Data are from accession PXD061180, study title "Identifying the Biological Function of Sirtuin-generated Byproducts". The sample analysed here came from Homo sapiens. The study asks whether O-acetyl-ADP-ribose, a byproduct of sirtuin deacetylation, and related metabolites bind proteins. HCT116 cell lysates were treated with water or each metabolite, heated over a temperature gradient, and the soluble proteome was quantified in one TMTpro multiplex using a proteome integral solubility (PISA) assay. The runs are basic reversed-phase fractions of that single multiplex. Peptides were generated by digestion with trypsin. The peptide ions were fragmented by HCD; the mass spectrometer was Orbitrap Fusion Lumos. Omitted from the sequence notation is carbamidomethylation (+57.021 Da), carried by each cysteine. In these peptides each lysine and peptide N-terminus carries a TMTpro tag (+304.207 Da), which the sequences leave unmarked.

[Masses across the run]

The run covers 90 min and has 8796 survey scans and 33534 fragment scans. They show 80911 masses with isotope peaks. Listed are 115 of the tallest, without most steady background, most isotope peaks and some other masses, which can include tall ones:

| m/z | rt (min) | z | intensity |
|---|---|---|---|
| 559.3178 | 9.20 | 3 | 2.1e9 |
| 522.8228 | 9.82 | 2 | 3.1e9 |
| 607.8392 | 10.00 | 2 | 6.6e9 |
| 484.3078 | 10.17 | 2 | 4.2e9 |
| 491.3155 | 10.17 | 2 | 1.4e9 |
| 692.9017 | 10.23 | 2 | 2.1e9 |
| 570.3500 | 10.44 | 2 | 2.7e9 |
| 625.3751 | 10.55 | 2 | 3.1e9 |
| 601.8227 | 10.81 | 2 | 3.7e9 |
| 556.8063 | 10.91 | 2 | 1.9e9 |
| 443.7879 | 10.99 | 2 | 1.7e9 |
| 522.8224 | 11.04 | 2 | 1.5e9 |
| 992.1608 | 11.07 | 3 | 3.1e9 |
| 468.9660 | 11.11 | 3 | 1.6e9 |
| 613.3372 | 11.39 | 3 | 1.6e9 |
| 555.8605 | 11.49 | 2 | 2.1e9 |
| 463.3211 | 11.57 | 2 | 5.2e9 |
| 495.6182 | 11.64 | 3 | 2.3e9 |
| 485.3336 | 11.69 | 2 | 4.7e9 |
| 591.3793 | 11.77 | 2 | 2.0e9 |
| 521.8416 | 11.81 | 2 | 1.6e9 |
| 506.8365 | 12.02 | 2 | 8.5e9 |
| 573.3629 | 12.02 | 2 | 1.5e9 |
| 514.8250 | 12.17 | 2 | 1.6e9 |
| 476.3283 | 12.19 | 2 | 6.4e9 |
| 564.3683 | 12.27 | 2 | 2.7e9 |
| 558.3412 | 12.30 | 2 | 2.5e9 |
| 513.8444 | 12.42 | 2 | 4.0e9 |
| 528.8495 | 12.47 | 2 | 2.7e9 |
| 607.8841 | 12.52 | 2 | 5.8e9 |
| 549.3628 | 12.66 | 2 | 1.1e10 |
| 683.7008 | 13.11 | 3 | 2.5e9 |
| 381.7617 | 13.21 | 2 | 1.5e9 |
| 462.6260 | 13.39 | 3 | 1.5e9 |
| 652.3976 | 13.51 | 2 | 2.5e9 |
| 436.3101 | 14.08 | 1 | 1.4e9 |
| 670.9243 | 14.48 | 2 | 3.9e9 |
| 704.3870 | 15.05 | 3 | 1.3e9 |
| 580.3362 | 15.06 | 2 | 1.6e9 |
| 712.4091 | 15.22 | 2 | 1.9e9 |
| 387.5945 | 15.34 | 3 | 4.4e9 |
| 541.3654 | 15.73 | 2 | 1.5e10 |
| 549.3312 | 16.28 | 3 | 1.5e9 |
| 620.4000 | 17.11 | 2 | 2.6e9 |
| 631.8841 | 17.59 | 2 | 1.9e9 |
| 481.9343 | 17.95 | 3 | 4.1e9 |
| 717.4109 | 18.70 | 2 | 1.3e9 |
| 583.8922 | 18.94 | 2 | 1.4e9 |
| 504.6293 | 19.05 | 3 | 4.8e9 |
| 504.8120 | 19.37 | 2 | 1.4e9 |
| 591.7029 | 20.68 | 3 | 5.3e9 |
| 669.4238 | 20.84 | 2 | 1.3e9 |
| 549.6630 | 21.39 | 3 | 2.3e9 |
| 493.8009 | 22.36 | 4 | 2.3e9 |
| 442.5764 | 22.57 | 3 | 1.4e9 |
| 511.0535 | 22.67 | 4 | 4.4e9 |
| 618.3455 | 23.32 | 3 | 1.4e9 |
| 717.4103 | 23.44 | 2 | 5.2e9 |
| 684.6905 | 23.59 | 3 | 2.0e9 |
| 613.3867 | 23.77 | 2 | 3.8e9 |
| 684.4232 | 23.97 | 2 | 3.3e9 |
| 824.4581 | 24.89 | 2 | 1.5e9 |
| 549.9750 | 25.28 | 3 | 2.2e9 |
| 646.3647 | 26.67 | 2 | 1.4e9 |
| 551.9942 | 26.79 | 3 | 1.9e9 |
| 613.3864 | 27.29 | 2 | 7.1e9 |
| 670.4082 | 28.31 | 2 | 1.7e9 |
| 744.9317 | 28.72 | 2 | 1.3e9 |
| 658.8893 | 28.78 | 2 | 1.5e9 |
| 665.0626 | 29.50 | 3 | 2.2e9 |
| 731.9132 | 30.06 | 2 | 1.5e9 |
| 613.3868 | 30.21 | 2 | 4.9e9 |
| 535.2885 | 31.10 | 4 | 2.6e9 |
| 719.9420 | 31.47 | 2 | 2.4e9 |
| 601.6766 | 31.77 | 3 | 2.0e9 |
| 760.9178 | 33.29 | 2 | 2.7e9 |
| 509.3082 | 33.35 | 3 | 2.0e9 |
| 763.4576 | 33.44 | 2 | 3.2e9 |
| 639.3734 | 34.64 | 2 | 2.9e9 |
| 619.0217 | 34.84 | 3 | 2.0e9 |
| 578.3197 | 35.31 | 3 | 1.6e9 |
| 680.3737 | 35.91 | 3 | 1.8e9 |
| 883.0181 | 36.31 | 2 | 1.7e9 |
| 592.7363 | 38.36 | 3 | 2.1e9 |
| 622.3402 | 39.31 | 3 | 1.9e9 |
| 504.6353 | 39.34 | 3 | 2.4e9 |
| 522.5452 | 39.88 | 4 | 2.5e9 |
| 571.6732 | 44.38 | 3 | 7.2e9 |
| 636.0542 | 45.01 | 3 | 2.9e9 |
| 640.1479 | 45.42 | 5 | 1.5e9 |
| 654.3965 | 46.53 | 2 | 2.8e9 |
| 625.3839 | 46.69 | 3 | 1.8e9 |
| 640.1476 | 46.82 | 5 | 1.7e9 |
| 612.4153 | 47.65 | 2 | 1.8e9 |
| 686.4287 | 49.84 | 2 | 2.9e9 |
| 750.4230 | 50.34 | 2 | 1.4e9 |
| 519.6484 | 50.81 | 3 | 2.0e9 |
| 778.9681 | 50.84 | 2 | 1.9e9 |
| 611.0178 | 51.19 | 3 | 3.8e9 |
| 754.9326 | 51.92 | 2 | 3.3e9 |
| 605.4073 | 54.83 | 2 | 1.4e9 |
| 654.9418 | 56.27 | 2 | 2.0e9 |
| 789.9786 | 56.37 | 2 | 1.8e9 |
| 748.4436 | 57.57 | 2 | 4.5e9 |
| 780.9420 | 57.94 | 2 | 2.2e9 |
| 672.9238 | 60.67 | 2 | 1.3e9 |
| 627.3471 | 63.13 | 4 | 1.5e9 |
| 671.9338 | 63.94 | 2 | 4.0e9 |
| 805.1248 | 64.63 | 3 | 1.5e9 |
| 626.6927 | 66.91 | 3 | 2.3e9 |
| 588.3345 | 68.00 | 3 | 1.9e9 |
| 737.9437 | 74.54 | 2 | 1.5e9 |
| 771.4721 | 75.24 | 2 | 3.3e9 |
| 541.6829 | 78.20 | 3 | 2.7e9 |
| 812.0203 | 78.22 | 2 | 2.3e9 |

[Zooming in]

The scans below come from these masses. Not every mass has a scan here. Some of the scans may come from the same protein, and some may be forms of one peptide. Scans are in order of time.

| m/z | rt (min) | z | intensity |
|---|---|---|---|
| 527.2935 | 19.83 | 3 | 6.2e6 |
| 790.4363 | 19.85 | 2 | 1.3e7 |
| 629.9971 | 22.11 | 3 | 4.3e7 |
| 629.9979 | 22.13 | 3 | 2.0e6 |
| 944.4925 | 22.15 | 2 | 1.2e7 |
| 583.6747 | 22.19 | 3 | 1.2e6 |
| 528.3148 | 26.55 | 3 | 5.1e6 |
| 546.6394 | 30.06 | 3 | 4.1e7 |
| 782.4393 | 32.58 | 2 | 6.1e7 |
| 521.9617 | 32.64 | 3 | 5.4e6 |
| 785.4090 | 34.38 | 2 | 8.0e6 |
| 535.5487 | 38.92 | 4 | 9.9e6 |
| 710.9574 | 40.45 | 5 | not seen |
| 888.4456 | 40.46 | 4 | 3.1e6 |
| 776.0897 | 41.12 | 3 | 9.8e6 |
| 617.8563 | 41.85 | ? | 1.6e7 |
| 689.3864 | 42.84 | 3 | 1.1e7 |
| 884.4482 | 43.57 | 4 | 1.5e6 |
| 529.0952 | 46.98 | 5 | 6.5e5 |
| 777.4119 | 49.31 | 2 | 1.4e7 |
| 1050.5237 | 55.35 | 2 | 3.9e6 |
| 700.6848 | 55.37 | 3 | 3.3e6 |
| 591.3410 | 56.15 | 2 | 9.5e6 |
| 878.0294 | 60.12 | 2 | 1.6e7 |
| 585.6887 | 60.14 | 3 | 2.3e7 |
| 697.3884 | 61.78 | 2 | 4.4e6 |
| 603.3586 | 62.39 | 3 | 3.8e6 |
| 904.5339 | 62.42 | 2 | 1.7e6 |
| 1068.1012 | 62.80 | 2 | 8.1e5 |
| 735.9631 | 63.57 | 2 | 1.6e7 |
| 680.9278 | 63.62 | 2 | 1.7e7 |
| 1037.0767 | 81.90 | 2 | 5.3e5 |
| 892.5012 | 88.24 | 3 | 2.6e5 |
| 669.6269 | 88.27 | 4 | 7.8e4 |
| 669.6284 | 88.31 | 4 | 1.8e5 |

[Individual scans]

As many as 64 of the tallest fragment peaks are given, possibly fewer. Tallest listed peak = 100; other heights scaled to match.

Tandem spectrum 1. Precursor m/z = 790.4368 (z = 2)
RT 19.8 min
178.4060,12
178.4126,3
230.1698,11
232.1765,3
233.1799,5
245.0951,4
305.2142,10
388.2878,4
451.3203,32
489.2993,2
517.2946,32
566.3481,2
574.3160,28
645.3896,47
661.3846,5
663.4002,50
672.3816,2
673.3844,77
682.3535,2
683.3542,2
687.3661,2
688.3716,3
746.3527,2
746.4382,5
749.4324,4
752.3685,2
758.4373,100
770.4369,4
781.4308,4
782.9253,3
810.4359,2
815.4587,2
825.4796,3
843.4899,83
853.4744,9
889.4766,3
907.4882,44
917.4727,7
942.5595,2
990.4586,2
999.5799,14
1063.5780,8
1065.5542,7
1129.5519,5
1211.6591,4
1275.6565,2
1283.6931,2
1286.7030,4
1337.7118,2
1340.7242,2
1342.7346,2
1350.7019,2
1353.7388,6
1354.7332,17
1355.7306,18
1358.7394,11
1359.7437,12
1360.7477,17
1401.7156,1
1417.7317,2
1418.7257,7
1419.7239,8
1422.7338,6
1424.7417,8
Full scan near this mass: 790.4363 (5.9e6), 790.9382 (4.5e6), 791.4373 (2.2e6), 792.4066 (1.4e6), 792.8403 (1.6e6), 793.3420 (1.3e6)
Proposed sequence: PDGVPM(ox)PDK
Match probability: 99%
What each peak is: 245.0951 [int. PM(ox)], 305.2142 [tag ion], 451.3203 [y1], 489.2993 [a2], 517.2946 [b2], 566.3481 [y2], 574.3160 [b3], 645.3896 [y3-H2O], 663.4002 [y3], 673.3844 [b4], 746.4382 [y4-CH4SO], 758.4373 [p-CH4SO++], 770.4369 [b5], 781.4308 [p-H2O++], 810.4359 [y4], 843.4899 [y5-CH4SO], 853.4744 [b6-CH4SO], 889.4766 [y5-H2O], 907.4882 [y5], 917.4727 [b6], 942.5595 [y6-CH4SO], 999.5799 [y7-CH4SO], 1063.5780 [y7], 1065.5542 [b8-CH4SO], 1129.5519 [b8]

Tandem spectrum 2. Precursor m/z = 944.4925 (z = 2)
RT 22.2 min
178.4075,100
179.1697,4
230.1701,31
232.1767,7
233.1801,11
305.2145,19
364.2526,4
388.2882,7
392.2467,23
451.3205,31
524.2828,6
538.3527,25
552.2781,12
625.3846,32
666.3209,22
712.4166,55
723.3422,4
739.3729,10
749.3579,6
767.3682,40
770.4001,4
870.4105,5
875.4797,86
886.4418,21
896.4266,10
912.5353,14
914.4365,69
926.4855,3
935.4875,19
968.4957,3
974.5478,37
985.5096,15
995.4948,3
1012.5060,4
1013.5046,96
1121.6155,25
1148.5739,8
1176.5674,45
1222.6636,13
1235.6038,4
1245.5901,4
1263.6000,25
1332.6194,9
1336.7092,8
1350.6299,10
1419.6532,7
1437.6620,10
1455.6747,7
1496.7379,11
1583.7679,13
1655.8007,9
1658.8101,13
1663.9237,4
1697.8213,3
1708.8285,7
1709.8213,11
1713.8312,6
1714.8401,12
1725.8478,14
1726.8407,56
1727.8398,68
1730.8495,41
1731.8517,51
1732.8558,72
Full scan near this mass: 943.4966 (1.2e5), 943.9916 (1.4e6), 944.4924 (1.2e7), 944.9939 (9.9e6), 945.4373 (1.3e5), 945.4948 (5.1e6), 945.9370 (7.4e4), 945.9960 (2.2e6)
Proposed sequence: SCNTFVYSSSK
Match probability: 99%
What each peak is: 305.2145 [tag ion], 364.2526 [a1], 392.2467 [b1], 451.3205 [y1], 524.2828 [a2], 538.3527 [y2], 552.2781 [b2], 625.3846 [y3], 666.3209 [b3], 712.4166 [y4], 739.3729 [a4], 749.3579 [b4-H2O], 767.3682 [b4], 875.4797 [y5], 886.4418 [a5], 896.4266 [b5-H2O], 914.4365 [b5], 935.4875 [p-H2O++], 974.5478 [y6], 985.5096 [a6], 995.4948 [b6-H2O], 1013.5046 [b6], 1121.6155 [y7], 1148.5739 [a7], 1176.5674 [b7], 1222.6636 [y8], 1235.6038 [a8], 1245.5901 [b8-H2O], 1263.6000 [b8], 1332.6194 [b9-H2O], 1336.7092 [y9], 1350.6299 [b9], 1419.6532 [b10-H2O], 1437.6620 [b10], 1496.7379 [y10]

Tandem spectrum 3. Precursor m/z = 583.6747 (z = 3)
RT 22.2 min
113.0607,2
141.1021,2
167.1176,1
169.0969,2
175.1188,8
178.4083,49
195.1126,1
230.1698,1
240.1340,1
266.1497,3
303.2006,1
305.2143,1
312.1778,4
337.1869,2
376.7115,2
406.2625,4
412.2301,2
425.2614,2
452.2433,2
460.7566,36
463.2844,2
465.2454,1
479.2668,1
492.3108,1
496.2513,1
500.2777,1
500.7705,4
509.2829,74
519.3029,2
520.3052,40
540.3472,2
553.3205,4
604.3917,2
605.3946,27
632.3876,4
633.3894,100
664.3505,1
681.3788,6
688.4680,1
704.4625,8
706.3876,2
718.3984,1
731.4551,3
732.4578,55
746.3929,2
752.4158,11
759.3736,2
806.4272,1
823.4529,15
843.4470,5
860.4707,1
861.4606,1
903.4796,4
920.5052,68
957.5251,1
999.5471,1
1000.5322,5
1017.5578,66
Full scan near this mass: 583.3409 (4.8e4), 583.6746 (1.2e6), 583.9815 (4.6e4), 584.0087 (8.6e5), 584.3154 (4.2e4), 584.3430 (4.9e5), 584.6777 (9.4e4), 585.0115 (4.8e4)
Proposed sequence: TGGIVPPAAQQLHR
Match probability: 99%
What each peak is: 141.1021 [int. PA-CO], 167.1176 [int. PP-CO], 169.0969 [int. PA], 175.1188 [y1], 195.1126 [int. PP], 240.1340 [int. PAA], 266.1497 [int. PPA], 305.2143 [tag ion], 312.1778 [y2], 337.1869 [int. PPAA], 376.7115 [y6++], 406.2625 [b1], 412.2301 [y7++], 425.2614 [y3], 452.2433 [y8-NH3++], 460.7566 [y8++], 463.2844 [b2], 465.2454 [int. PPAAQ], 492.3108 [a3], 496.2513 [int. PAAQQ], 500.7705 [y9-NH3++], 509.2829 [y9++], 520.3052 [b3], 553.3205 [y4], 605.3946 [a4], 633.3894 [b4], 664.3505 [y5-NH3], 681.3788 [y5], 704.4625 [a5], 732.4578 [b5], 752.4158 [y6], 806.4272 [y7-NH3], 823.4529 [y7], 903.4796 [y8-NH3], 920.5052 [y8], 1000.5322 [y9-NH3], 1017.5578 [y9]

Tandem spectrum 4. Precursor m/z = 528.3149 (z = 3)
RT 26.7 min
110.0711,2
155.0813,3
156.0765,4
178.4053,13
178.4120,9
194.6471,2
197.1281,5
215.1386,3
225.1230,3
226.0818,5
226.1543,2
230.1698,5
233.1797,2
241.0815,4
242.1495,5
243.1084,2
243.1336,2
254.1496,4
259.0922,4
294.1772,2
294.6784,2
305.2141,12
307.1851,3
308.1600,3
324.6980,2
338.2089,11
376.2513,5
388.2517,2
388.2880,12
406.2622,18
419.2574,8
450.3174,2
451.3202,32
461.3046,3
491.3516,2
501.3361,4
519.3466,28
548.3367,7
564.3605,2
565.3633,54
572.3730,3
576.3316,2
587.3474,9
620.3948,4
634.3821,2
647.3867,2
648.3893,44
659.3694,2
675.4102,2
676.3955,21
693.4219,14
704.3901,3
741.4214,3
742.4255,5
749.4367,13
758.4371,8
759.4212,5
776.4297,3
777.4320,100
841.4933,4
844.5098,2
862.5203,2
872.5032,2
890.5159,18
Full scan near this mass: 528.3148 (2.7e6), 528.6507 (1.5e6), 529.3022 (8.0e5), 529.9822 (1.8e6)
Proposed sequence: TIEELQNK
Match probability: 99%
What each peak is: 215.1386 [int. IE-CO], 225.1230 [int. IE-H2O], 241.0815 [int. EE-H2O], 242.1495 [int. LQ], 243.1084 [int. QN], 243.1336 [int. IE], 259.0922 [int. EE], 305.2141 [tag ion], 406.2622 [b1], 451.3202 [y1], 491.3516 [a2], 501.3361 [b2-H2O], 519.3466 [b2], 548.3367 [y2-NH3], 565.3633 [y2], 620.3948 [a3], 648.3893 [b3], 675.4102 [y3-H2O], 676.3955 [y3-NH3], 693.4219 [y3], 749.4367 [a4], 759.4212 [b4-H2O], 777.4320 [b4], 862.5203 [a5], 872.5032 [b5-H2O], 890.5159 [b5]

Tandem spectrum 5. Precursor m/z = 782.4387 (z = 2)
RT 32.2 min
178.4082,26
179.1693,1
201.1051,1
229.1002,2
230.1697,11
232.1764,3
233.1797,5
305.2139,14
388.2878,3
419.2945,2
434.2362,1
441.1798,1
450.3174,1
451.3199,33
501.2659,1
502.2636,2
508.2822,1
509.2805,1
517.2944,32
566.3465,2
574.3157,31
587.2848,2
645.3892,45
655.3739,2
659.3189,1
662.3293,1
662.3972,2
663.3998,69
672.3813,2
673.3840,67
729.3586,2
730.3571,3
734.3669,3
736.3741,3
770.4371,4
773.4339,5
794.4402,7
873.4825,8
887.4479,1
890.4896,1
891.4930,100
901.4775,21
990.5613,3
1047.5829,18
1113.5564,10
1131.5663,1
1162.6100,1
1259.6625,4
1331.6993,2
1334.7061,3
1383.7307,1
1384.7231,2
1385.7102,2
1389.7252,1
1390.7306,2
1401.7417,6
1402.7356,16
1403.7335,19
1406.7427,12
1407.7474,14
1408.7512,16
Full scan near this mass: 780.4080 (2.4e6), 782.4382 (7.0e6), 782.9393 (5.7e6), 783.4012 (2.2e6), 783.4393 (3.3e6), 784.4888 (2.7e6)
Against scan 1, the neutral mass is about 16.00 Da lighter. Recurring here: that scan's b2, b3, b4, b5, y1, y2 and y3. Shifted by that mass: scan 1's b6 to 901.4775, b8 to 1113.5564, y4 to 794.4402, y5 to 891.4930, y7 to 1047.5829.
Proposed sequence: PDGVPMPDK
Match probability: 99%
What each peak is: 201.1051 [int. PM-CO], 229.1002 [int. PM], 305.2139 [tag ion], 441.1798 [int. PMPD], 451.3199 [y1], 517.2944 [b2], 566.3465 [y2], 574.3157 [b3], 645.3892 [y3-H2O], 655.3739 [b4-H2O], 663.3998 [y3], 673.3840 [b4], 770.4371 [b5], 773.4339 [p-H2O++], 794.4402 [y4], 873.4825 [y5-H2O], 891.4930 [y5], 901.4775 [b6], 990.5613 [y6], 1047.5829 [y7], 1113.5564 [b8], 1162.6100 [y8]

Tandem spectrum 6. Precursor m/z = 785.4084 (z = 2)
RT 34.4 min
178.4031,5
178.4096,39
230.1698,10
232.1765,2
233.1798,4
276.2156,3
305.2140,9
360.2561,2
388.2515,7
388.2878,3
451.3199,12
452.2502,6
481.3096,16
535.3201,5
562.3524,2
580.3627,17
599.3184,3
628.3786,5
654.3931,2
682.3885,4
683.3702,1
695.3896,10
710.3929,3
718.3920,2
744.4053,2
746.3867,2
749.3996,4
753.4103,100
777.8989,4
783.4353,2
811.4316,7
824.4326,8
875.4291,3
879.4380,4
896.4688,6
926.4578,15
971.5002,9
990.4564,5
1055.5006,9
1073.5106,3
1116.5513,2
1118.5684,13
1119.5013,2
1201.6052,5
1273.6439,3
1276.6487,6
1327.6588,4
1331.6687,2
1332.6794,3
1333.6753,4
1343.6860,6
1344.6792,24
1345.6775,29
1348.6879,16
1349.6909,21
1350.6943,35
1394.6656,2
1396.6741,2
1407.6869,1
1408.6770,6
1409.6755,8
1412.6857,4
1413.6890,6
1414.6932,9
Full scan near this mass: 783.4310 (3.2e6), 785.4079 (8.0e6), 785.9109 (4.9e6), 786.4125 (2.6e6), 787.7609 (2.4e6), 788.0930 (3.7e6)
Proposed sequence: M(ox)FFEDEK
Match probability: 99%
What each peak is: 305.2140 [tag ion], 451.3199 [y1], 452.2502 [b1], 535.3201 [b2-CH4SO], 562.3524 [y2-H2O], 580.3627 [y2], 599.3184 [b2], 682.3885 [b3-CH4SO], 695.3896 [y3], 718.3920 [a3], 746.3867 [b3], 753.4103 [p-CH4SO++], 811.4316 [b4-CH4SO], 824.4326 [y4], 875.4291 [b4], 926.4578 [b5-CH4SO], 971.5002 [y5], 990.4564 [b5], 1055.5006 [b6-CH4SO], 1118.5684 [y6], 1119.5013 [b6]

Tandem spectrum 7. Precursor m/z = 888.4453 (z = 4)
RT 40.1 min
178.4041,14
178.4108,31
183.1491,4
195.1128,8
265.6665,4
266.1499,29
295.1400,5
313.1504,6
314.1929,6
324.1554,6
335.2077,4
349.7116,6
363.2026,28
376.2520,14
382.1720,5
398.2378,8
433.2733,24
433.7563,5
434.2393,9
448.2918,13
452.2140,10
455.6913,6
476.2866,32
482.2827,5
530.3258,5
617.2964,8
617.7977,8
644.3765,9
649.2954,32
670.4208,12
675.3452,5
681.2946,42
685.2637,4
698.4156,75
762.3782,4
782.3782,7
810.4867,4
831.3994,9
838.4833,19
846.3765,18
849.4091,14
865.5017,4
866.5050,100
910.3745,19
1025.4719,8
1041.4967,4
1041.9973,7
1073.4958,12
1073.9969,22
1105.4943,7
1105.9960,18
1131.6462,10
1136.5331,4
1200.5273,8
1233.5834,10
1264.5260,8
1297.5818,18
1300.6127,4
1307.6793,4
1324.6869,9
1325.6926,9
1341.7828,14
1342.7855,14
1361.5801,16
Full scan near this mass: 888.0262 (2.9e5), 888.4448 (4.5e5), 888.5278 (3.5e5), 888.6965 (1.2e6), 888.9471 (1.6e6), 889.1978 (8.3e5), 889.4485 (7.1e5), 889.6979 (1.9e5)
Proposed sequence: AGPPAPAPPAPIPPPAPSQSSPPEQPQSM(ox)EM(ox)R
Match probability: 90%
What each peak is: 266.1499 [int. PPA], 295.1400 [int. PSQ-H2O], 313.1504 [int. PSQ], 324.1554 [int. PPE], 363.2026 [int. PPAP], 376.2520 [b1], 433.2733 [b2], 434.2393 [int. PPAPA], 452.2140 [int. PPEQ], 455.6913 [y7++], 476.2866 [int. PPAPI], 530.3258 [b3], 649.2954 [y11-CH4SO++], 670.4208 [a5], 681.2946 [y11++], 685.2637 [y5], 698.4156 [b5], 846.3765 [y7-CH4SO], 866.5050 [b7], 910.3745 [y7], 1073.4958 [y20-CH4SO++], 1073.9969 [y20-CH4SO++ iso1], 1105.4943 [y20++], 1105.9960 [y20++ iso1], 1131.6462 [b10], 1200.5273 [y10-CH4SO], 1264.5260 [y10], 1297.5818 [y11-CH4SO], 1341.7828 [b12], 1342.7855 [b12 iso1], 1361.5801 [y11]

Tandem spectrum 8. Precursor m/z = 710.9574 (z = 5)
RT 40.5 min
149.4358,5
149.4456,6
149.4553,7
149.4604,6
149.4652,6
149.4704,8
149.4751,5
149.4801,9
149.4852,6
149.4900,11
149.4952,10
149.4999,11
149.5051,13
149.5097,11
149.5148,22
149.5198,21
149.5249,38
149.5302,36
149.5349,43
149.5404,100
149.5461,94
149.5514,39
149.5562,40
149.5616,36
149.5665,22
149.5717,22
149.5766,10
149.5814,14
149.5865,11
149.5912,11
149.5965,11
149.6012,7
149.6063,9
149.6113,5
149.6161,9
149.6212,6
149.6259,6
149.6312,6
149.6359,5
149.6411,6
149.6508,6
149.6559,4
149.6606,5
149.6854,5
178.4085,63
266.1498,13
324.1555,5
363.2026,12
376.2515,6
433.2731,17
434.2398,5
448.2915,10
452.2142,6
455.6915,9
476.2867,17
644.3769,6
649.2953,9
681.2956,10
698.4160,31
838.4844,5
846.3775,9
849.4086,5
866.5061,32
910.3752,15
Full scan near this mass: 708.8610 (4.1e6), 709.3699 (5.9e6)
The same neutral mass as scan 7, in a different charge state and at about the same time. Shared peaks include scan 7's b1, b2, b5, b7, y7, y7++ and y11++.
Proposed sequence: AGPPAPAPPAPIPPPAPSQSSPPEQPQSM(ox)EM(ox)R
Match probability: 60%
What each peak is: 376.2515 [b1], 433.2731 [b2], 455.6915 [y7++], 649.2953 [y11-CH4SO++], 681.2956 [y11++], 698.4160 [b5], 846.3775 [y7-CH4SO], 866.5061 [b7], 910.3752 [y7]

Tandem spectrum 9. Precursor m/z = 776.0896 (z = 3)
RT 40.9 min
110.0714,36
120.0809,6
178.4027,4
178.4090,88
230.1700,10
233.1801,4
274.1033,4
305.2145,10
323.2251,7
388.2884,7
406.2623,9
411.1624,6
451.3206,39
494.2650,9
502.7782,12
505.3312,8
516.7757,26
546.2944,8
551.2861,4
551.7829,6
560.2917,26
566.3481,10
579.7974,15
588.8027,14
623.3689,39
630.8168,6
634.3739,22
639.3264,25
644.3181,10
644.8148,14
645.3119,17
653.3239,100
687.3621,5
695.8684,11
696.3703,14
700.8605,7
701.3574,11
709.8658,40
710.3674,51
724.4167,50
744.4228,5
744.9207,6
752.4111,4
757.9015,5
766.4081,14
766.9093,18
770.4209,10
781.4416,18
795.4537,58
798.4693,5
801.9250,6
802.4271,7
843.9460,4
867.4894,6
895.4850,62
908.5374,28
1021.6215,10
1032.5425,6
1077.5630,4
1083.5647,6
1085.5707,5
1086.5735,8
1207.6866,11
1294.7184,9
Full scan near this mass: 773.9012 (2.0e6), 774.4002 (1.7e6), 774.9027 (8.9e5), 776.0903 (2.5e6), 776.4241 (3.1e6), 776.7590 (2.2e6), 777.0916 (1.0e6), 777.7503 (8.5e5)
Proposed sequence: TVEFNHSGELLATGDK
Match probability: 99%
What each peak is: 110.0714 [imm. H], 120.0809 [imm. F], 274.1033 [int. SGE], 305.2145 [tag ion], 406.2623 [b1], 411.1624 [int. HSGE], 451.3206 [y1], 505.3312 [b2], 516.7757 [b6++], 551.2861 [b7-H2O++], 551.7829 [b7-NH3++], 560.2917 [b7++], 566.3481 [y2], 579.7974 [b8-H2O++], 588.8027 [b8++], 623.3689 [y3], 634.3739 [b3], 644.3181 [b9-H2O++], 644.8148 [b9-NH3++], 645.3119 [b9-NH3++ iso1], 653.3239 [b9++], 700.8605 [b10-H2O++], 701.3574 [b10-NH3++], 709.8658 [b10++], 710.3674 [b10++ iso1], 724.4167 [y4], 757.9015 [b11-NH3++], 766.4081 [b11++], 766.9093 [b11++ iso1], 770.4209 [p-NH3+++], 781.4416 [b4], 795.4537 [y5], 801.9250 [b12++], 802.4271 [b12++ iso1], 867.4894 [a5], 895.4850 [b5], 908.5374 [y6], 1021.6215 [y7], 1032.5425 [b6], 1207.6866 [y9], 1294.7184 [y10]

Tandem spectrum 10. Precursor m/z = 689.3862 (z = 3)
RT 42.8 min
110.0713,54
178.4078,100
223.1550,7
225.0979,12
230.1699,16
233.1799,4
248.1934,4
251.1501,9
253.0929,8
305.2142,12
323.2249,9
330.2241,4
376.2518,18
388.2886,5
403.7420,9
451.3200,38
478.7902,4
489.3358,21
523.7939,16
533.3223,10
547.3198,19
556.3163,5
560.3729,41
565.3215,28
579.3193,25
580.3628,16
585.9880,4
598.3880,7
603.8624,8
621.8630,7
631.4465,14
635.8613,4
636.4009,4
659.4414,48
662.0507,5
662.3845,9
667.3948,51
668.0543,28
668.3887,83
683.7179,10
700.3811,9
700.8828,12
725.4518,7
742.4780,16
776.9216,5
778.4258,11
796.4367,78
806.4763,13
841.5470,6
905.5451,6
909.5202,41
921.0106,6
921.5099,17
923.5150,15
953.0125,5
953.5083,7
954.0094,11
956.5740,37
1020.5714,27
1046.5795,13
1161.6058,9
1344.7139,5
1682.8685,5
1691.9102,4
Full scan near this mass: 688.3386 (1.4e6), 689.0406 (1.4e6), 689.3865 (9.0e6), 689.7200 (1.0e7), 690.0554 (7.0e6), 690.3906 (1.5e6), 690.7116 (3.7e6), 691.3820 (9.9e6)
Proposed sequence: ALAVM(ox)VDHLESEK
Match probability: 99%
What each peak is: 110.0713 [imm. H], 223.1550 [int. HL-CO], 225.0979 [int. DH-CO], 251.1501 [int. HL], 253.0929 [int. DH], 305.2142 [tag ion], 376.2518 [b1], 451.3200 [y1], 489.3358 [b2], 523.7939 [y6++], 560.3729 [b3], 579.3193 [b8++], 580.3628 [y2], 631.4465 [a4], 635.8613 [b9++], 659.4414 [b4], 667.3948 [y3], 668.0543 [p-CH4SO+++], 683.7179 [p-NH3+++], 700.3811 [b10++], 700.8828 [b10++ iso1], 742.4780 [b5-CH4SO], 778.4258 [y4-H2O], 796.4367 [y4], 806.4763 [b5], 841.5470 [b6-CH4SO], 905.5451 [b6], 909.5202 [y5], 956.5740 [b7-CH4SO], 1020.5714 [b7], 1046.5795 [y6], 1161.6058 [y7]

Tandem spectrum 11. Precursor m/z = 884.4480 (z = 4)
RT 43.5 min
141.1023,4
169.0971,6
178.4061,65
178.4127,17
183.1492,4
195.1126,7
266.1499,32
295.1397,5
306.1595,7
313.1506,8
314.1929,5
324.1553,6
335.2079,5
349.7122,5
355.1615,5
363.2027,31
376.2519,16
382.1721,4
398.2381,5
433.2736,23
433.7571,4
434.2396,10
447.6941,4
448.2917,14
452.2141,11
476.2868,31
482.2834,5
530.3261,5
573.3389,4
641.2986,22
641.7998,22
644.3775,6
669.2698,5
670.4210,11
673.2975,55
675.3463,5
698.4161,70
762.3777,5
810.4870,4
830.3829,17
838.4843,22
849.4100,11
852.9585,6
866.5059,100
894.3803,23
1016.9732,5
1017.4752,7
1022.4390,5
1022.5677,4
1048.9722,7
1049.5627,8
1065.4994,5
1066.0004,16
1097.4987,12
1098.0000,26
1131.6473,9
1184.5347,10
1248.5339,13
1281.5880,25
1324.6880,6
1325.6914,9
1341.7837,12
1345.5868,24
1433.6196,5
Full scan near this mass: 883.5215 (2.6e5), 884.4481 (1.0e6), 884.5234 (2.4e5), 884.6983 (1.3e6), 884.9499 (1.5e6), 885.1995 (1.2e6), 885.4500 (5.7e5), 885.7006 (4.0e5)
Relative to scan 7, this peptide measures about 15.99 Da lighter. The peaks in common include scan 7's b1, b2, b3, b5, b7, b10 and b12. Moved by the same mass, divided by the ion's charge: that scan's y5 to 669.2698, y7 to 894.3803, y7++ to 447.6941, y10 to 1248.5339, y11 to 1345.5868.
Proposed sequence: AGPPAPAPPAPIPPPAPSQSSPPEQPQSM(ox)EMR
Match probability: 75%
Not ruled out: AGPPAPAPPAPIPPPAPSQSSPPEQPQSMEM(ox)R (10%)
These differ only in where the modification sits.
What each peak is for the first candidate: 141.1023 [int. PA-CO], 169.0971 [int. PA], 195.1126 [int. PP], 266.1499 [int. PPA], 295.1397 [int. PSQ-H2O], 306.1595 [y2], 313.1506 [int. PSQ], 324.1553 [int. PPE], 355.1615 [int. PEQ], 363.2027 [int. PPAP], 376.2519 [b1], 433.2736 [b2], 434.2396 [int. PPAPA], 447.6941 [y7++], 452.2141 [int. PPEQ], 476.2868 [int. PPAPI], 530.3261 [b3], 573.3389 [int. PPAPIP], 641.2986 [y11-CH4SO++], 641.7998 [y11-CH4SO++ iso1], 669.2698 [y5], 670.4210 [a5], 673.2975 [y11++], 698.4161 [b5], 830.3829 [y7-CH4SO], 866.5059 [b7], 894.3803 [y7], 1016.9732 [y19-CH4SO++], 1017.4752 [y19-CH4SO++ iso1], 1022.4390 [y8], 1048.9722 [y19++], 1065.4994 [y20-CH4SO++], 1097.4987 [y20++], 1098.0000 [y20++ iso1], 1131.6473 [b10], 1184.5347 [y10-CH4SO], 1248.5339 [y10], 1281.5880 [y11-CH4SO], 1341.7837 [b12], 1345.5868 [y11]

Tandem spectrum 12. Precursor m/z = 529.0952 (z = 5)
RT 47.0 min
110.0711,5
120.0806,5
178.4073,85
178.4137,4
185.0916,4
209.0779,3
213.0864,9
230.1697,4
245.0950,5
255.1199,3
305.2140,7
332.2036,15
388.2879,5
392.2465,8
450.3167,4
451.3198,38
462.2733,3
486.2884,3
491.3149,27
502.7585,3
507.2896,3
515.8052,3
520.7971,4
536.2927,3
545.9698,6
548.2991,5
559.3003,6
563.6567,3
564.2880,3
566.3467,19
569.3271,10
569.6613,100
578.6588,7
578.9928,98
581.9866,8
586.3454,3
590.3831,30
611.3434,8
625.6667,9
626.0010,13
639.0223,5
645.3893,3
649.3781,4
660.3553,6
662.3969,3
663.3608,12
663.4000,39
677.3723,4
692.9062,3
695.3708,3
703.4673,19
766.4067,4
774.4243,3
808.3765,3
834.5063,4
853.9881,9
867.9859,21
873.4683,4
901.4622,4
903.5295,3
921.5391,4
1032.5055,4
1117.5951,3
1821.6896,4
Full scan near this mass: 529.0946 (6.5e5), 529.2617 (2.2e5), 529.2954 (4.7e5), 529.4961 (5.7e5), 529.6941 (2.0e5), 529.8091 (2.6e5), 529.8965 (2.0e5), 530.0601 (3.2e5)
Compared with scan 1, this peptide measures about 1061.58 Da heavier. Recurring here: scan 1's y1, y2 and y3.
Proposed sequence: SVVLMSHLGRPD(-h2o)GVPM(ox)PDK
Match probability: 80%
What each peak is: 110.0711 [imm. H], 185.0916 [int. PD-CO], 213.0864 [int. PD], 245.0950 [int. PM(ox)], 305.2140 [tag ion], 332.2036 [y3++], 392.2465 [b1], 451.3198 [y1], 462.2733 [b10+++], 491.3149 [b2], 520.7971 [b7-H2O++], 545.9698 [b13+++], 566.3467 [y2], 578.9928 [b14+++], 586.3454 [b8++], 590.3831 [b3], 611.3434 [b15+++], 645.3893 [y3-H2O], 660.3553 [b16+++], 663.4000 [y3], 692.9062 [b10++], 703.4673 [b4], 834.5063 [b5], 867.9859 [b14++], 903.5295 [b6-H2O], 921.5391 [b6]

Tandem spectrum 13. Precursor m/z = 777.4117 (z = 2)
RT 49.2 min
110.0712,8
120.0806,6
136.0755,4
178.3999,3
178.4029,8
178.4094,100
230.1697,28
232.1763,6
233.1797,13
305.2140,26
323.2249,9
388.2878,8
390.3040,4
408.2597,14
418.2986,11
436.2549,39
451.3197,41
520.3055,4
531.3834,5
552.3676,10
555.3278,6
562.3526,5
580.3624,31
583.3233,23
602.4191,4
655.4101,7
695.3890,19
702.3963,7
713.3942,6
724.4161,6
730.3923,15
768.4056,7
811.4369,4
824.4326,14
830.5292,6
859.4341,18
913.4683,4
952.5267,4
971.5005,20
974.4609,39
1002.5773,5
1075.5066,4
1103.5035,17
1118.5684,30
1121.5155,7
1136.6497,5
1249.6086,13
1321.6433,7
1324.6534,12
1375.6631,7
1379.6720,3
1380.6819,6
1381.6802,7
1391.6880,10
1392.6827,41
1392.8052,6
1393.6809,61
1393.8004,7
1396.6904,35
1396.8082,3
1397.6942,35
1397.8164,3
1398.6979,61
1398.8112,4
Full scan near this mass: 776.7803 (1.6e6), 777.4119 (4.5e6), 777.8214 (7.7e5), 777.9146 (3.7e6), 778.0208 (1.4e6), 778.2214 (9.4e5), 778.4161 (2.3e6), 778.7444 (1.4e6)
Against scan 6, this peptide measures about 15.99 Da lighter. Recurring here: scan 6's y1, y2, y3, y4, y5 and y6. Shifted by that mass: scan 6's b1 to 436.2549, b2 to 583.3233, b3 to 730.3923, b4 to 859.4341, b5 to 974.4609.
Proposed sequence: MFFEDEK
Match probability: 99%
What each peak is: 120.0806 [imm. F], 305.2140 [tag ion], 408.2597 [a1], 436.2549 [b1], 451.3197 [y1], 555.3278 [a2], 562.3526 [y2-H2O], 580.3624 [y2], 583.3233 [b2], 695.3890 [y3], 702.3963 [a3], 730.3923 [b3], 768.4056 [p-H2O++], 824.4326 [y4], 859.4341 [b4], 971.5005 [y5], 974.4609 [b5], 1075.5066 [a6], 1103.5035 [b6], 1118.5684 [y6]

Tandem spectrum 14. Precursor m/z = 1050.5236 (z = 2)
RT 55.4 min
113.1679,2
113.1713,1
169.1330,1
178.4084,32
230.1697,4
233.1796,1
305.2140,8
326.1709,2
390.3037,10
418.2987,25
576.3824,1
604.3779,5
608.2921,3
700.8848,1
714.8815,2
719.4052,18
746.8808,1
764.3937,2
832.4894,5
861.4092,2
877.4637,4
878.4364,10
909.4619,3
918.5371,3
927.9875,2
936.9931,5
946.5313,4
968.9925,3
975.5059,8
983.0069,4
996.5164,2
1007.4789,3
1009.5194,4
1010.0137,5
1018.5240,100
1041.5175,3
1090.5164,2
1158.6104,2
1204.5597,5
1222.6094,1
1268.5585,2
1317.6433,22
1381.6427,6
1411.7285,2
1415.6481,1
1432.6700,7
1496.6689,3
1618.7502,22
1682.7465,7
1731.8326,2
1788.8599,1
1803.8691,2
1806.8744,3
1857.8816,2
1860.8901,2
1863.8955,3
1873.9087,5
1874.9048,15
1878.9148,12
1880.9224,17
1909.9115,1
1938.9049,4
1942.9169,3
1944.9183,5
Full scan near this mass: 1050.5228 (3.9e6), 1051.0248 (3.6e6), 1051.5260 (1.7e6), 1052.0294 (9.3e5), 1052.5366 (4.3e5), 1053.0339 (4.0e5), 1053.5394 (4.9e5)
Proposed sequence: IWDLNM(ox)ENRPVETY
Match probability: 99%
What each peak is: 305.2140 [tag ion], 326.1709 [int. PVE], 390.3037 [a1], 418.2987 [b1], 576.3824 [a2], 604.3779 [b2], 608.2921 [y5], 719.4052 [b3], 746.8808 [b9++], 764.3937 [y6], 832.4894 [b4], 861.4092 [y7-NH3], 878.4364 [y7], 909.4619 [b12++], 918.5371 [a5], 946.5313 [b5], 1007.4789 [y8], 1018.5240 [p-CH4SO++], 1041.5175 [p-H2O++], 1090.5164 [y9-CH4SO], 1158.6104 [b7-CH4SO], 1204.5597 [y10-CH4SO], 1222.6094 [b7], 1268.5585 [y10], 1317.6433 [y11-CH4SO], 1381.6427 [y11], 1432.6700 [y12-CH4SO], 1496.6689 [y12], 1618.7502 [y13-CH4SO], 1682.7465 [y13]

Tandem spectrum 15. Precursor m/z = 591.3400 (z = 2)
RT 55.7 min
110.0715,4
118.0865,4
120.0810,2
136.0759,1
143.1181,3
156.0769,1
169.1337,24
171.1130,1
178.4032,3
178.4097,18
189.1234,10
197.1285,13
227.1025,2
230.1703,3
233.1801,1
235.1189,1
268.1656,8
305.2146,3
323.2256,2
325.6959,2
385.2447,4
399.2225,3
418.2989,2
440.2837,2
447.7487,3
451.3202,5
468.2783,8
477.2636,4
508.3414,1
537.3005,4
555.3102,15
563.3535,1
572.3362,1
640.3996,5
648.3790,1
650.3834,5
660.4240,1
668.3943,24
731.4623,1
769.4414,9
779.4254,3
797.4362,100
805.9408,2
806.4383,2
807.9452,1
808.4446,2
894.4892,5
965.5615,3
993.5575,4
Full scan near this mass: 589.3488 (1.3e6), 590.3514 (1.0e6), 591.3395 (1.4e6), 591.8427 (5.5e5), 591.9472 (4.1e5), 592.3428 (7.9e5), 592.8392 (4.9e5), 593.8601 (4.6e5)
Proposed sequence: YSLEPVAV
Match probability: 99%
What each peak is: 118.0865 [y1], 136.0759 [imm. Y], 169.1337 [int. PV-CO], 171.1130 [y2-H2O], 189.1234 [y2], 197.1285 [int. PV], 227.1025 [int. EP], 268.1656 [int. PVA], 305.2146 [tag ion], 385.2447 [y4], 440.2837 [a1], 468.2783 [b1], 537.3005 [b2-H2O], 555.3102 [b2], 640.3996 [a3], 650.3834 [b3-H2O], 668.3943 [b3], 769.4414 [a4], 779.4254 [b4-H2O], 797.4362 [b4], 894.4892 [b5], 965.5615 [a6], 993.5575 [b6]

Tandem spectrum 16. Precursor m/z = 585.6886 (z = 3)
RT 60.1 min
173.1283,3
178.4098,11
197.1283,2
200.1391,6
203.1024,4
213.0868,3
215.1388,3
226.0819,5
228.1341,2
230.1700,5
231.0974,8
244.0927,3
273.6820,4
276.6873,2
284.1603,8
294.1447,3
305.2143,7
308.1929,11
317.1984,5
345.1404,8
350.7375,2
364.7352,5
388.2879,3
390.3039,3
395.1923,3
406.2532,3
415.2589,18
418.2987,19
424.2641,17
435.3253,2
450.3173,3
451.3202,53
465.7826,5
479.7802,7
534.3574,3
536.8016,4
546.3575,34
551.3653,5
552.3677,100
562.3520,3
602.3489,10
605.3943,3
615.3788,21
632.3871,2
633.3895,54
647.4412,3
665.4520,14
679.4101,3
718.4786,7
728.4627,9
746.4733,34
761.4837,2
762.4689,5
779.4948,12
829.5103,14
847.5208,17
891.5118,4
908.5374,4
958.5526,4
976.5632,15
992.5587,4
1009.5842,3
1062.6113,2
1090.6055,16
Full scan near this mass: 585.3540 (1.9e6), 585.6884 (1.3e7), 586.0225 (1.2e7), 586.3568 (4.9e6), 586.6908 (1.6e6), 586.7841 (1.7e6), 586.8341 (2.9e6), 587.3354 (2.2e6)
Proposed sequence: LQSLTENLTK
Match probability: 99%
What each peak is: 197.1283 [int. LT-H2O], 200.1391 [int. NL-CO], 203.1024 [int. TE-CO], 213.0868 [int. TE-H2O], 215.1388 [int. LT], 226.0819 [int. EN-H2O], 228.1341 [int. NL], 231.0974 [int. TE], 244.0927 [int. EN], 276.6873 [y2++], 305.2143 [tag ion], 345.1404 [int. TEN], 390.3039 [a1], 418.2987 [b1], 451.3202 [y1], 534.3574 [y2-H2O], 546.3575 [b2], 552.3677 [y2], 605.3943 [a3], 615.3788 [b3-H2O], 633.3895 [b3], 647.4412 [y3-H2O], 665.4520 [y3], 718.4786 [a4], 728.4627 [b4-H2O], 746.4733 [b4], 761.4837 [y4-H2O], 762.4689 [y4-NH3], 779.4948 [y4], 829.5103 [b5-H2O], 847.5208 [b5], 891.5118 [y5-NH3], 908.5374 [y5], 958.5526 [b6-H2O], 976.5632 [b6], 992.5587 [y6-NH3], 1009.5842 [y6], 1062.6113 [a7], 1090.6055 [b7]

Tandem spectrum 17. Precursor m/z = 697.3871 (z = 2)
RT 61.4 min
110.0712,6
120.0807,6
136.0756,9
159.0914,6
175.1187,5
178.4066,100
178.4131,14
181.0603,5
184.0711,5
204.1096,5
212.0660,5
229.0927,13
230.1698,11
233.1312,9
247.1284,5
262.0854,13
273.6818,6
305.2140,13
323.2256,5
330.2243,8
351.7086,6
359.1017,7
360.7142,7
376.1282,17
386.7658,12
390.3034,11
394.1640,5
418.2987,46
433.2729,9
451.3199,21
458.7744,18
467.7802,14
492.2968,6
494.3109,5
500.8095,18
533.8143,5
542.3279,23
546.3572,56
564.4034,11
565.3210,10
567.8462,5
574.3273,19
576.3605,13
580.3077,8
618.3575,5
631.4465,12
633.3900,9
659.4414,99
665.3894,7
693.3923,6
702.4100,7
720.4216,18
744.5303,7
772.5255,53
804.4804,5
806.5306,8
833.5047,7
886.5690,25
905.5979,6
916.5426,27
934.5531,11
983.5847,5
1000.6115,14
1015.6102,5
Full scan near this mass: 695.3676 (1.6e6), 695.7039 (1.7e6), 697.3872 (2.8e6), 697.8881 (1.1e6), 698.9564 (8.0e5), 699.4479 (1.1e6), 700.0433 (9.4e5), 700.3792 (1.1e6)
Proposed sequence: IQLINNM(ox)LD
Match probability: 99%
What each peak is: 247.1284 [y2], 305.2140 [tag ion], 376.1282 [int. NNM(ox)], 390.3034 [a1], 394.1640 [y3], 418.2987 [b1], 546.3572 [b2], 631.4465 [a3], 659.4414 [b3], 665.3894 [p-CH4SO++], 744.5303 [a4], 772.5255 [b4], 886.5690 [b5], 983.5847 [b6-NH3], 1000.6115 [b6]

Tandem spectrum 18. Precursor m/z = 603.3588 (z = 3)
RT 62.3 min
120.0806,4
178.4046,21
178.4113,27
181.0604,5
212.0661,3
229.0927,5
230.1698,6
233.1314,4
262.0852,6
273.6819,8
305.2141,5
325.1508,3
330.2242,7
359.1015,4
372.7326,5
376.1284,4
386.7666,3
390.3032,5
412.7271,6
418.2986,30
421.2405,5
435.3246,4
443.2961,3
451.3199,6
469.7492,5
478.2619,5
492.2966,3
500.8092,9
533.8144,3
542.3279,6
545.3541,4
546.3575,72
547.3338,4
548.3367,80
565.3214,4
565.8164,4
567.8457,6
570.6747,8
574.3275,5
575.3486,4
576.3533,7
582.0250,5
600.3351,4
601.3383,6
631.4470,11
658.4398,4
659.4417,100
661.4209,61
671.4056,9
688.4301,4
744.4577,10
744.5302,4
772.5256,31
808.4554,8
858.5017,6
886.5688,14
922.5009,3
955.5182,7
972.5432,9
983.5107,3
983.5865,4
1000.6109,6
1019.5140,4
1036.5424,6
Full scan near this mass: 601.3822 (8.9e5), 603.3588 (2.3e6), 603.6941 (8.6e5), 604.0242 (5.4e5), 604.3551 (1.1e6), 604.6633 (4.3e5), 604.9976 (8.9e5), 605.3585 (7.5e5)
Relative to scan 17, this peptide measures about 414.29 Da heavier. Shared peaks include scan 17's b1, b2, b3, b4, b5 and b6. Moved by the same mass: scan 17's y2 to 661.4209 (y3 here), y3 to 808.4554 (y4 here).
Proposed sequence: IQLINNM(ox)LD(-h2o)K
Match probability: 90%
What each peak is: 229.0927 [int. NN], 262.0852 [int. NM(ox)], 305.2141 [tag ion], 376.1284 [int. NNM(ox)], 390.3032 [a1], 418.2986 [b1], 451.3199 [y1], 546.3575 [b2], 548.3367 [y2], 582.0250 [p-CH4SO+++], 631.4470 [a3], 659.4417 [b3], 661.4209 [y3], 744.4577 [y4-CH4SO], 744.5302 [a4], 772.5256 [b4], 808.4554 [y4], 858.5017 [y5-CH4SO], 886.5688 [b5], 922.5009 [y5], 972.5432 [y6-CH4SO], 983.5865 [b6-NH3], 1000.6109 [b6], 1019.5140 [y6-NH3], 1036.5424 [y6]

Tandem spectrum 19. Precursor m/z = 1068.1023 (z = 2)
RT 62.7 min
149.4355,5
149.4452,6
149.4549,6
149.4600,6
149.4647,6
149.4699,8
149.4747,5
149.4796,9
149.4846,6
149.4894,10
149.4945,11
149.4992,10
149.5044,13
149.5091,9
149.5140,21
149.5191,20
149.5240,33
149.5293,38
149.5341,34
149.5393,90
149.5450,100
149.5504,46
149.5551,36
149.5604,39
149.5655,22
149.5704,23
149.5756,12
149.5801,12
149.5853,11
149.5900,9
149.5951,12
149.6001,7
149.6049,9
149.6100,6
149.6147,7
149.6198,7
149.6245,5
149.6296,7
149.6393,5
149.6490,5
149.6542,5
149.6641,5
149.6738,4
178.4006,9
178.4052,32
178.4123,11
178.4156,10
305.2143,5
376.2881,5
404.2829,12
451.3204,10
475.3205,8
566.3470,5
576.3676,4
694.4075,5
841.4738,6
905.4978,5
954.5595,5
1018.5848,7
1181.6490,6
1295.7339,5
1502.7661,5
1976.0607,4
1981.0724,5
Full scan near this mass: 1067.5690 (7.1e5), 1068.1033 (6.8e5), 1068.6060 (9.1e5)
Proposed sequence: VATTNNLYIFQDK
Match probability: 90%
What each peak is: 305.2143 [tag ion], 376.2881 [a1], 404.2829 [b1], 451.3204 [y1], 475.3205 [b2], 566.3470 [y2], 576.3676 [b3], 694.4075 [y3], 841.4738 [y4], 905.4978 [b6], 954.5595 [y5], 1018.5848 [b7], 1181.6490 [b8]

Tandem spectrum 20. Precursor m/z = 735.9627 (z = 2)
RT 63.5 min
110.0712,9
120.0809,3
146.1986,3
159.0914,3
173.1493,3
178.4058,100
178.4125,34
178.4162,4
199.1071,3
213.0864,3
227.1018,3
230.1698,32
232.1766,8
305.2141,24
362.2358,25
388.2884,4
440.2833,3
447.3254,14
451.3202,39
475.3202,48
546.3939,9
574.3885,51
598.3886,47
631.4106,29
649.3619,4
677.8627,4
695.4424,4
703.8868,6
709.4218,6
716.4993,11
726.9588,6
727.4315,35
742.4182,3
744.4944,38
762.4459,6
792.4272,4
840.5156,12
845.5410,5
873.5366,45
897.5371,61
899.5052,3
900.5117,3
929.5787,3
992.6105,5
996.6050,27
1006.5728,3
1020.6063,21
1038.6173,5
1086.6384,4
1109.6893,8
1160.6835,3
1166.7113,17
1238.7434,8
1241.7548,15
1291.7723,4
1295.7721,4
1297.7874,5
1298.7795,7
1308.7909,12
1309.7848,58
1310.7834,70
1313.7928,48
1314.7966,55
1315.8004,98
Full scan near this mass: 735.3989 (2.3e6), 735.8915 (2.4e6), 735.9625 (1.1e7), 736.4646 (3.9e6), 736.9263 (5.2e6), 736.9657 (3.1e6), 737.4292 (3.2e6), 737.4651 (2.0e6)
Proposed sequence: GLVGIEFK
Match probability: 99%
What each peak is: 120.0809 [imm. F], 305.2141 [tag ion], 362.2358 [b1], 447.3254 [a2], 451.3202 [y1], 475.3202 [b2], 546.3939 [a3], 574.3885 [b3], 598.3886 [y2], 631.4106 [b4], 709.4218 [y3-H2O], 716.4993 [a5], 726.9588 [p-H2O++], 727.4315 [y3], 744.4944 [b5], 840.5156 [y4], 845.5410 [a6], 873.5366 [b6], 897.5371 [y5], 992.6105 [a7], 996.6050 [y6], 1020.6063 [b7], 1109.6893 [y7]

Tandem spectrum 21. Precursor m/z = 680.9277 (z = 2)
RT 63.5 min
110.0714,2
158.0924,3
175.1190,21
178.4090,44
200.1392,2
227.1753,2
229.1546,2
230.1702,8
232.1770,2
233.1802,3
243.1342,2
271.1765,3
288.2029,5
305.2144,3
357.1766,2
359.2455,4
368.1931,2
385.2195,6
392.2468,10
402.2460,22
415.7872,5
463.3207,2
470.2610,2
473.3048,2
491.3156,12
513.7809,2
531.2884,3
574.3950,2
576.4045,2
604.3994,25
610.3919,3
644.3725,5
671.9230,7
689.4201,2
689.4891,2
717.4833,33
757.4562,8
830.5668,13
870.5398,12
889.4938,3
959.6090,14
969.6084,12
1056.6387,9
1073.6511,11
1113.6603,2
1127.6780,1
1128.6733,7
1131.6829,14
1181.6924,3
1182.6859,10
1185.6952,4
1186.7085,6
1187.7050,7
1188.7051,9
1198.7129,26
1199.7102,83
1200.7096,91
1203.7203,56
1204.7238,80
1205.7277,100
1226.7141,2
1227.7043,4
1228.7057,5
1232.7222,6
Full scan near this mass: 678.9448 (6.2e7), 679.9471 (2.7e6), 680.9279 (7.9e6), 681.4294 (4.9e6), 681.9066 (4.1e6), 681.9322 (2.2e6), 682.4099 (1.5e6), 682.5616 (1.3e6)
Proposed sequence: SVILLENLR
Match probability: 99%
What each peak is: 158.0924 [y1-NH3], 175.1190 [y1], 271.1765 [y2-NH3], 288.2029 [y2], 305.2144 [tag ion], 357.1766 [int. LEN], 385.2195 [y3-NH3], 392.2468 [b1], 402.2460 [y3], 463.3207 [a2], 470.2610 [int. LLEN], 473.3048 [b2-H2O], 491.3156 [b2], 531.2884 [y4], 576.4045 [a3], 604.3994 [b3], 644.3725 [y5], 671.9230 [p-H2O++], 689.4891 [a4], 717.4833 [b4], 757.4562 [y6], 830.5668 [b5], 870.5398 [y7], 959.6090 [b6], 969.6084 [y8], 1073.6511 [b7]

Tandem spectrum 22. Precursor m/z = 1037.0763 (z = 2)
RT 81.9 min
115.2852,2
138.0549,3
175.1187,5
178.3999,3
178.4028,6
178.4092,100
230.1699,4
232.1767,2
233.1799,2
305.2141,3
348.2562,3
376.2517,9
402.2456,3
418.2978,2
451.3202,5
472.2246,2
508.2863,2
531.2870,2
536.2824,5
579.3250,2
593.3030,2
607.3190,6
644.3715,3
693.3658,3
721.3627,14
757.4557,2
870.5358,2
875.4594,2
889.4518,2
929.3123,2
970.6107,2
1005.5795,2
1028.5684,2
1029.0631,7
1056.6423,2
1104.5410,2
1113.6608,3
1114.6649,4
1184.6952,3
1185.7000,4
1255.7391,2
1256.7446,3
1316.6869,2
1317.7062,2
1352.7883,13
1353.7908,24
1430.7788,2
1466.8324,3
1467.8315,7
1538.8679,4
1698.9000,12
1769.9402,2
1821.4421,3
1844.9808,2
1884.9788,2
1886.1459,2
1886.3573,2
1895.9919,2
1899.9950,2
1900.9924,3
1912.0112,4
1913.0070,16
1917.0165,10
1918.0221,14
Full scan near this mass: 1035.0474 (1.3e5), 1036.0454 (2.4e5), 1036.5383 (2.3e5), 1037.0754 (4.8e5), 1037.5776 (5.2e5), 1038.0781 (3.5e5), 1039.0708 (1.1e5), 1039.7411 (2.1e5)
Against scan 21, this peptide measures about 712.30 Da heavier. Recurring here: scan 21's y1, y3, y4, y5, y6 and y7. Moved by the same mass: scan 21's b1 to 1104.5410 (b9 here), b3 to 1316.6869 (b11 here).
Proposed sequence: ACANPAAGSVILLENLR
Match probability: 99%
What each peak is: 175.1187 [y1], 305.2141 [tag ion], 348.2562 [a1], 376.2517 [b1], 402.2456 [y3], 508.2863 [a2], 531.2870 [y4], 536.2824 [b2], 579.3250 [a3], 607.3190 [b3], 644.3715 [y5], 693.3658 [a4], 721.3627 [b4], 757.4557 [y6], 870.5358 [y7], 889.4518 [b6], 1028.5684 [p-NH3++], 1056.6423 [y9], 1104.5410 [b9], 1113.6608 [y10], 1114.6649 [y10 iso1], 1184.6952 [y11], 1185.7000 [y11 iso1], 1255.7391 [y12], 1316.6869 [b11], 1352.7883 [y13], 1466.8324 [y14]

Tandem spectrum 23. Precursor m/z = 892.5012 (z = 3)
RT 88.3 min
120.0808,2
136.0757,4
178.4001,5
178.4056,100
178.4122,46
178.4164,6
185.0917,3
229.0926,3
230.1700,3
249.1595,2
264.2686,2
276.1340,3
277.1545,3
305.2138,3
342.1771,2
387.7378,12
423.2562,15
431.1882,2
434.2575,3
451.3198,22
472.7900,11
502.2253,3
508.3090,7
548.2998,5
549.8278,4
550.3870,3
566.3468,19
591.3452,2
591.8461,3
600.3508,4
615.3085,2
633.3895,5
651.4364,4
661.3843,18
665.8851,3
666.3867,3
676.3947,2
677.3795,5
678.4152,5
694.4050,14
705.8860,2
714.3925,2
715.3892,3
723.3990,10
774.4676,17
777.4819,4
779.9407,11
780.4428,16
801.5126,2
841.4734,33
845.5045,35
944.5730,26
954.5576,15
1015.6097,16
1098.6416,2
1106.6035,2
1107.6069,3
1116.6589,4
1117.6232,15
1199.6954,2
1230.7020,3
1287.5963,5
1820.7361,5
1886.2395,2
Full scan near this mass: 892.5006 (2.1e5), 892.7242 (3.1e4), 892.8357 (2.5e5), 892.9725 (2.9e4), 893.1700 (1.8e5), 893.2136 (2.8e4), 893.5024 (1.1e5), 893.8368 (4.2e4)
Relative to scan 19, this peptide measures about 540.29 Da heavier. Recurring here: scan 19's y1, y2, y3, y4 and y5. Shifted by that mass: that scan's b1 to 944.5730 (b6 here), b2 to 1015.6097 (b7 here), b3 to 1116.6589 (b8 here).
Proposed sequence: ENIIAVATTNNLYIFQDK
Match probability: 99%
What each peak is: 120.0808 [imm. F], 136.0757 [imm. Y], 229.0926 [int. NN], 249.1595 [int. LY-CO], 276.1340 [int. FQ], 277.1545 [int. LY], 305.2138 [tag ion], 342.1771 [int. NNL], 431.1882 [int. TTNN], 434.2575 [b1], 451.3198 [y1], 548.2998 [b2], 566.3468 [y2], 633.3895 [a3], 661.3843 [b3], 676.3947 [y3-H2O], 677.3795 [y3-NH3], 694.4050 [y3], 774.4676 [b4], 841.4734 [y4], 845.5045 [b5], 944.5730 [b6], 954.5576 [y5], 1015.6097 [b7], 1098.6416 [b8-H2O], 1116.6589 [b8], 1117.6232 [y6], 1199.6954 [b9-H2O], 1230.7020 [y7]

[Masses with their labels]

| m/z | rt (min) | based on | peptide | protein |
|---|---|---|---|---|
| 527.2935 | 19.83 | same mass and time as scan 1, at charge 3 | PDGVPM(ox)PDK | PGK1 (or a close relative) |
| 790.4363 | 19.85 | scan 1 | PDGVPM(ox)PDK | PGK1 (or a close relative) |
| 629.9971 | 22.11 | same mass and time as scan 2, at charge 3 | SCNTFVYSSSK | PPP2R2A |
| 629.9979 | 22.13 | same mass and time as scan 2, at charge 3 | SCNTFVYSSSK | PPP2R2A |
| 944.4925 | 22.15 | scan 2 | SCNTFVYSSSK | PPP2R2A |
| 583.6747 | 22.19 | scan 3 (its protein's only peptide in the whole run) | TGGIVPPAAQQLHR | OSGEPL1 (rests on one peptide) |
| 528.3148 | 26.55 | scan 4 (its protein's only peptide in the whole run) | TIEELQNK | KRT17 (or a close relative), a contaminant (rests on one peptide) |
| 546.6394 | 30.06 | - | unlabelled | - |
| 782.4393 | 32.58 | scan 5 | PDGVPMPDK | PGK1 (or a close relative) |
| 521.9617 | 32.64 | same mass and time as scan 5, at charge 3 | PDGVPMPDK | PGK1 (or a close relative) |
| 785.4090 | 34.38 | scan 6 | M(ox)FFEDEK | CKAP5 |
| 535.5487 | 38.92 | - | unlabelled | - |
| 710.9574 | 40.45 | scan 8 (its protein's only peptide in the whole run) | AGPPAPAPPAPIPPPAPSQSSPPEQPQSM(ox)EM(ox)R (uncertain) | PPP1R13L, if the peptide is right (rests on one peptide) |
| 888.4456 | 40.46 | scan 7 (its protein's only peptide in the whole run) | AGPPAPAPPAPIPPPAPSQSSPPEQPQSM(ox)EM(ox)R | PPP1R13L (rests on one peptide) |
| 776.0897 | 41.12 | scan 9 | TVEFNHSGELLATGDK | PPP2R2A |
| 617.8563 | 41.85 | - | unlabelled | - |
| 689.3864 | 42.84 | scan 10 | ALAVM(ox)VDHLESEK | CKAP5 |
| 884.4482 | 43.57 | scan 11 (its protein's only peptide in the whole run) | AGPPAPAPPAPIPPPAPSQSSPPEQPQSM(ox)EMR (site uncertain) | PPP1R13L (rests on one peptide) |
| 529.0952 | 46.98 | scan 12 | SVVLMSHLGRPD(-h2o)GVPM(ox)PDK (uncertain) | PGK1, if the peptide is right |
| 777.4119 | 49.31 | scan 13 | MFFEDEK | CKAP5 |
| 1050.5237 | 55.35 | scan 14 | IWDLNM(ox)ENRPVETY | PPP2R2A |
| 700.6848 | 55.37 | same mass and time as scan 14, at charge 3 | IWDLNM(ox)ENRPVETY | PPP2R2A |
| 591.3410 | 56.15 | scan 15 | YSLEPVAV | PGK1 |
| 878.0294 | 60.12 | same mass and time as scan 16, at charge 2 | LQSLTENLTK | DSP |
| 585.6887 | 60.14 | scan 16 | LQSLTENLTK | DSP |
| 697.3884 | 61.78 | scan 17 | IQLINNM(ox)LD | PGK1 |
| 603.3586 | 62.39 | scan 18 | IQLINNM(ox)LD(-h2o)K | PGK1 |
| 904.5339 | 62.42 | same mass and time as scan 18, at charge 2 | IQLINNM(ox)LD(-h2o)K | PGK1 |
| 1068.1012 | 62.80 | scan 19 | VATTNNLYIFQDK | PPP2R2A |
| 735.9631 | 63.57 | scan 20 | GLVGIEFK | DSP |
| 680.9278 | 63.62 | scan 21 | SVILLENLR | PGK1 (or a close relative) |
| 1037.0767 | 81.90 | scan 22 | ACANPAAGSVILLENLR | PGK1 |
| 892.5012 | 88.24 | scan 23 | ENIIAVATTNNLYIFQDK | PPP2R2A |
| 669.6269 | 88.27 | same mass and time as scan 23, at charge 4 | ENIIAVATTNNLYIFQDK | PPP2R2A |
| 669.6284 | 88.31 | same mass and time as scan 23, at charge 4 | ENIIAVATTNNLYIFQDK | PPP2R2A |

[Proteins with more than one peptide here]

- Scans 1, 5, 15, 17, 18, 21 and 22: 6 peptides of Phosphoglycerate kinase 1 (PGK1, P00558). These scans cover residues 67-83, 107-123 and 221-230 of its 417 residues. 2 of the peptides could also come from a close relative. Scan 12 may belong here too.
- Scans 2, 9, 14, 19 and 23: 5 peptides of Serine/threonine-protein phosphatase 2A 55 kDa regulatory subunit B alpha isoform (PPP2R2A, P63151). These scans cover residues 33-48, 238-248, 310-323 and 428-445 of its 447 residues.
- Scans 6, 10 and 13: 2 peptides of Cytoskeleton-associated protein 5 (CKAP5, Q14008). These scans cover residues 792-798 and 1223-1235 of its 2032 residues.
- Scans 16 and 20: 2 peptides of Desmoplakin (DSP, P15924). These scans cover residues 1706-1715 and 2319-2326 of its 2871 residues.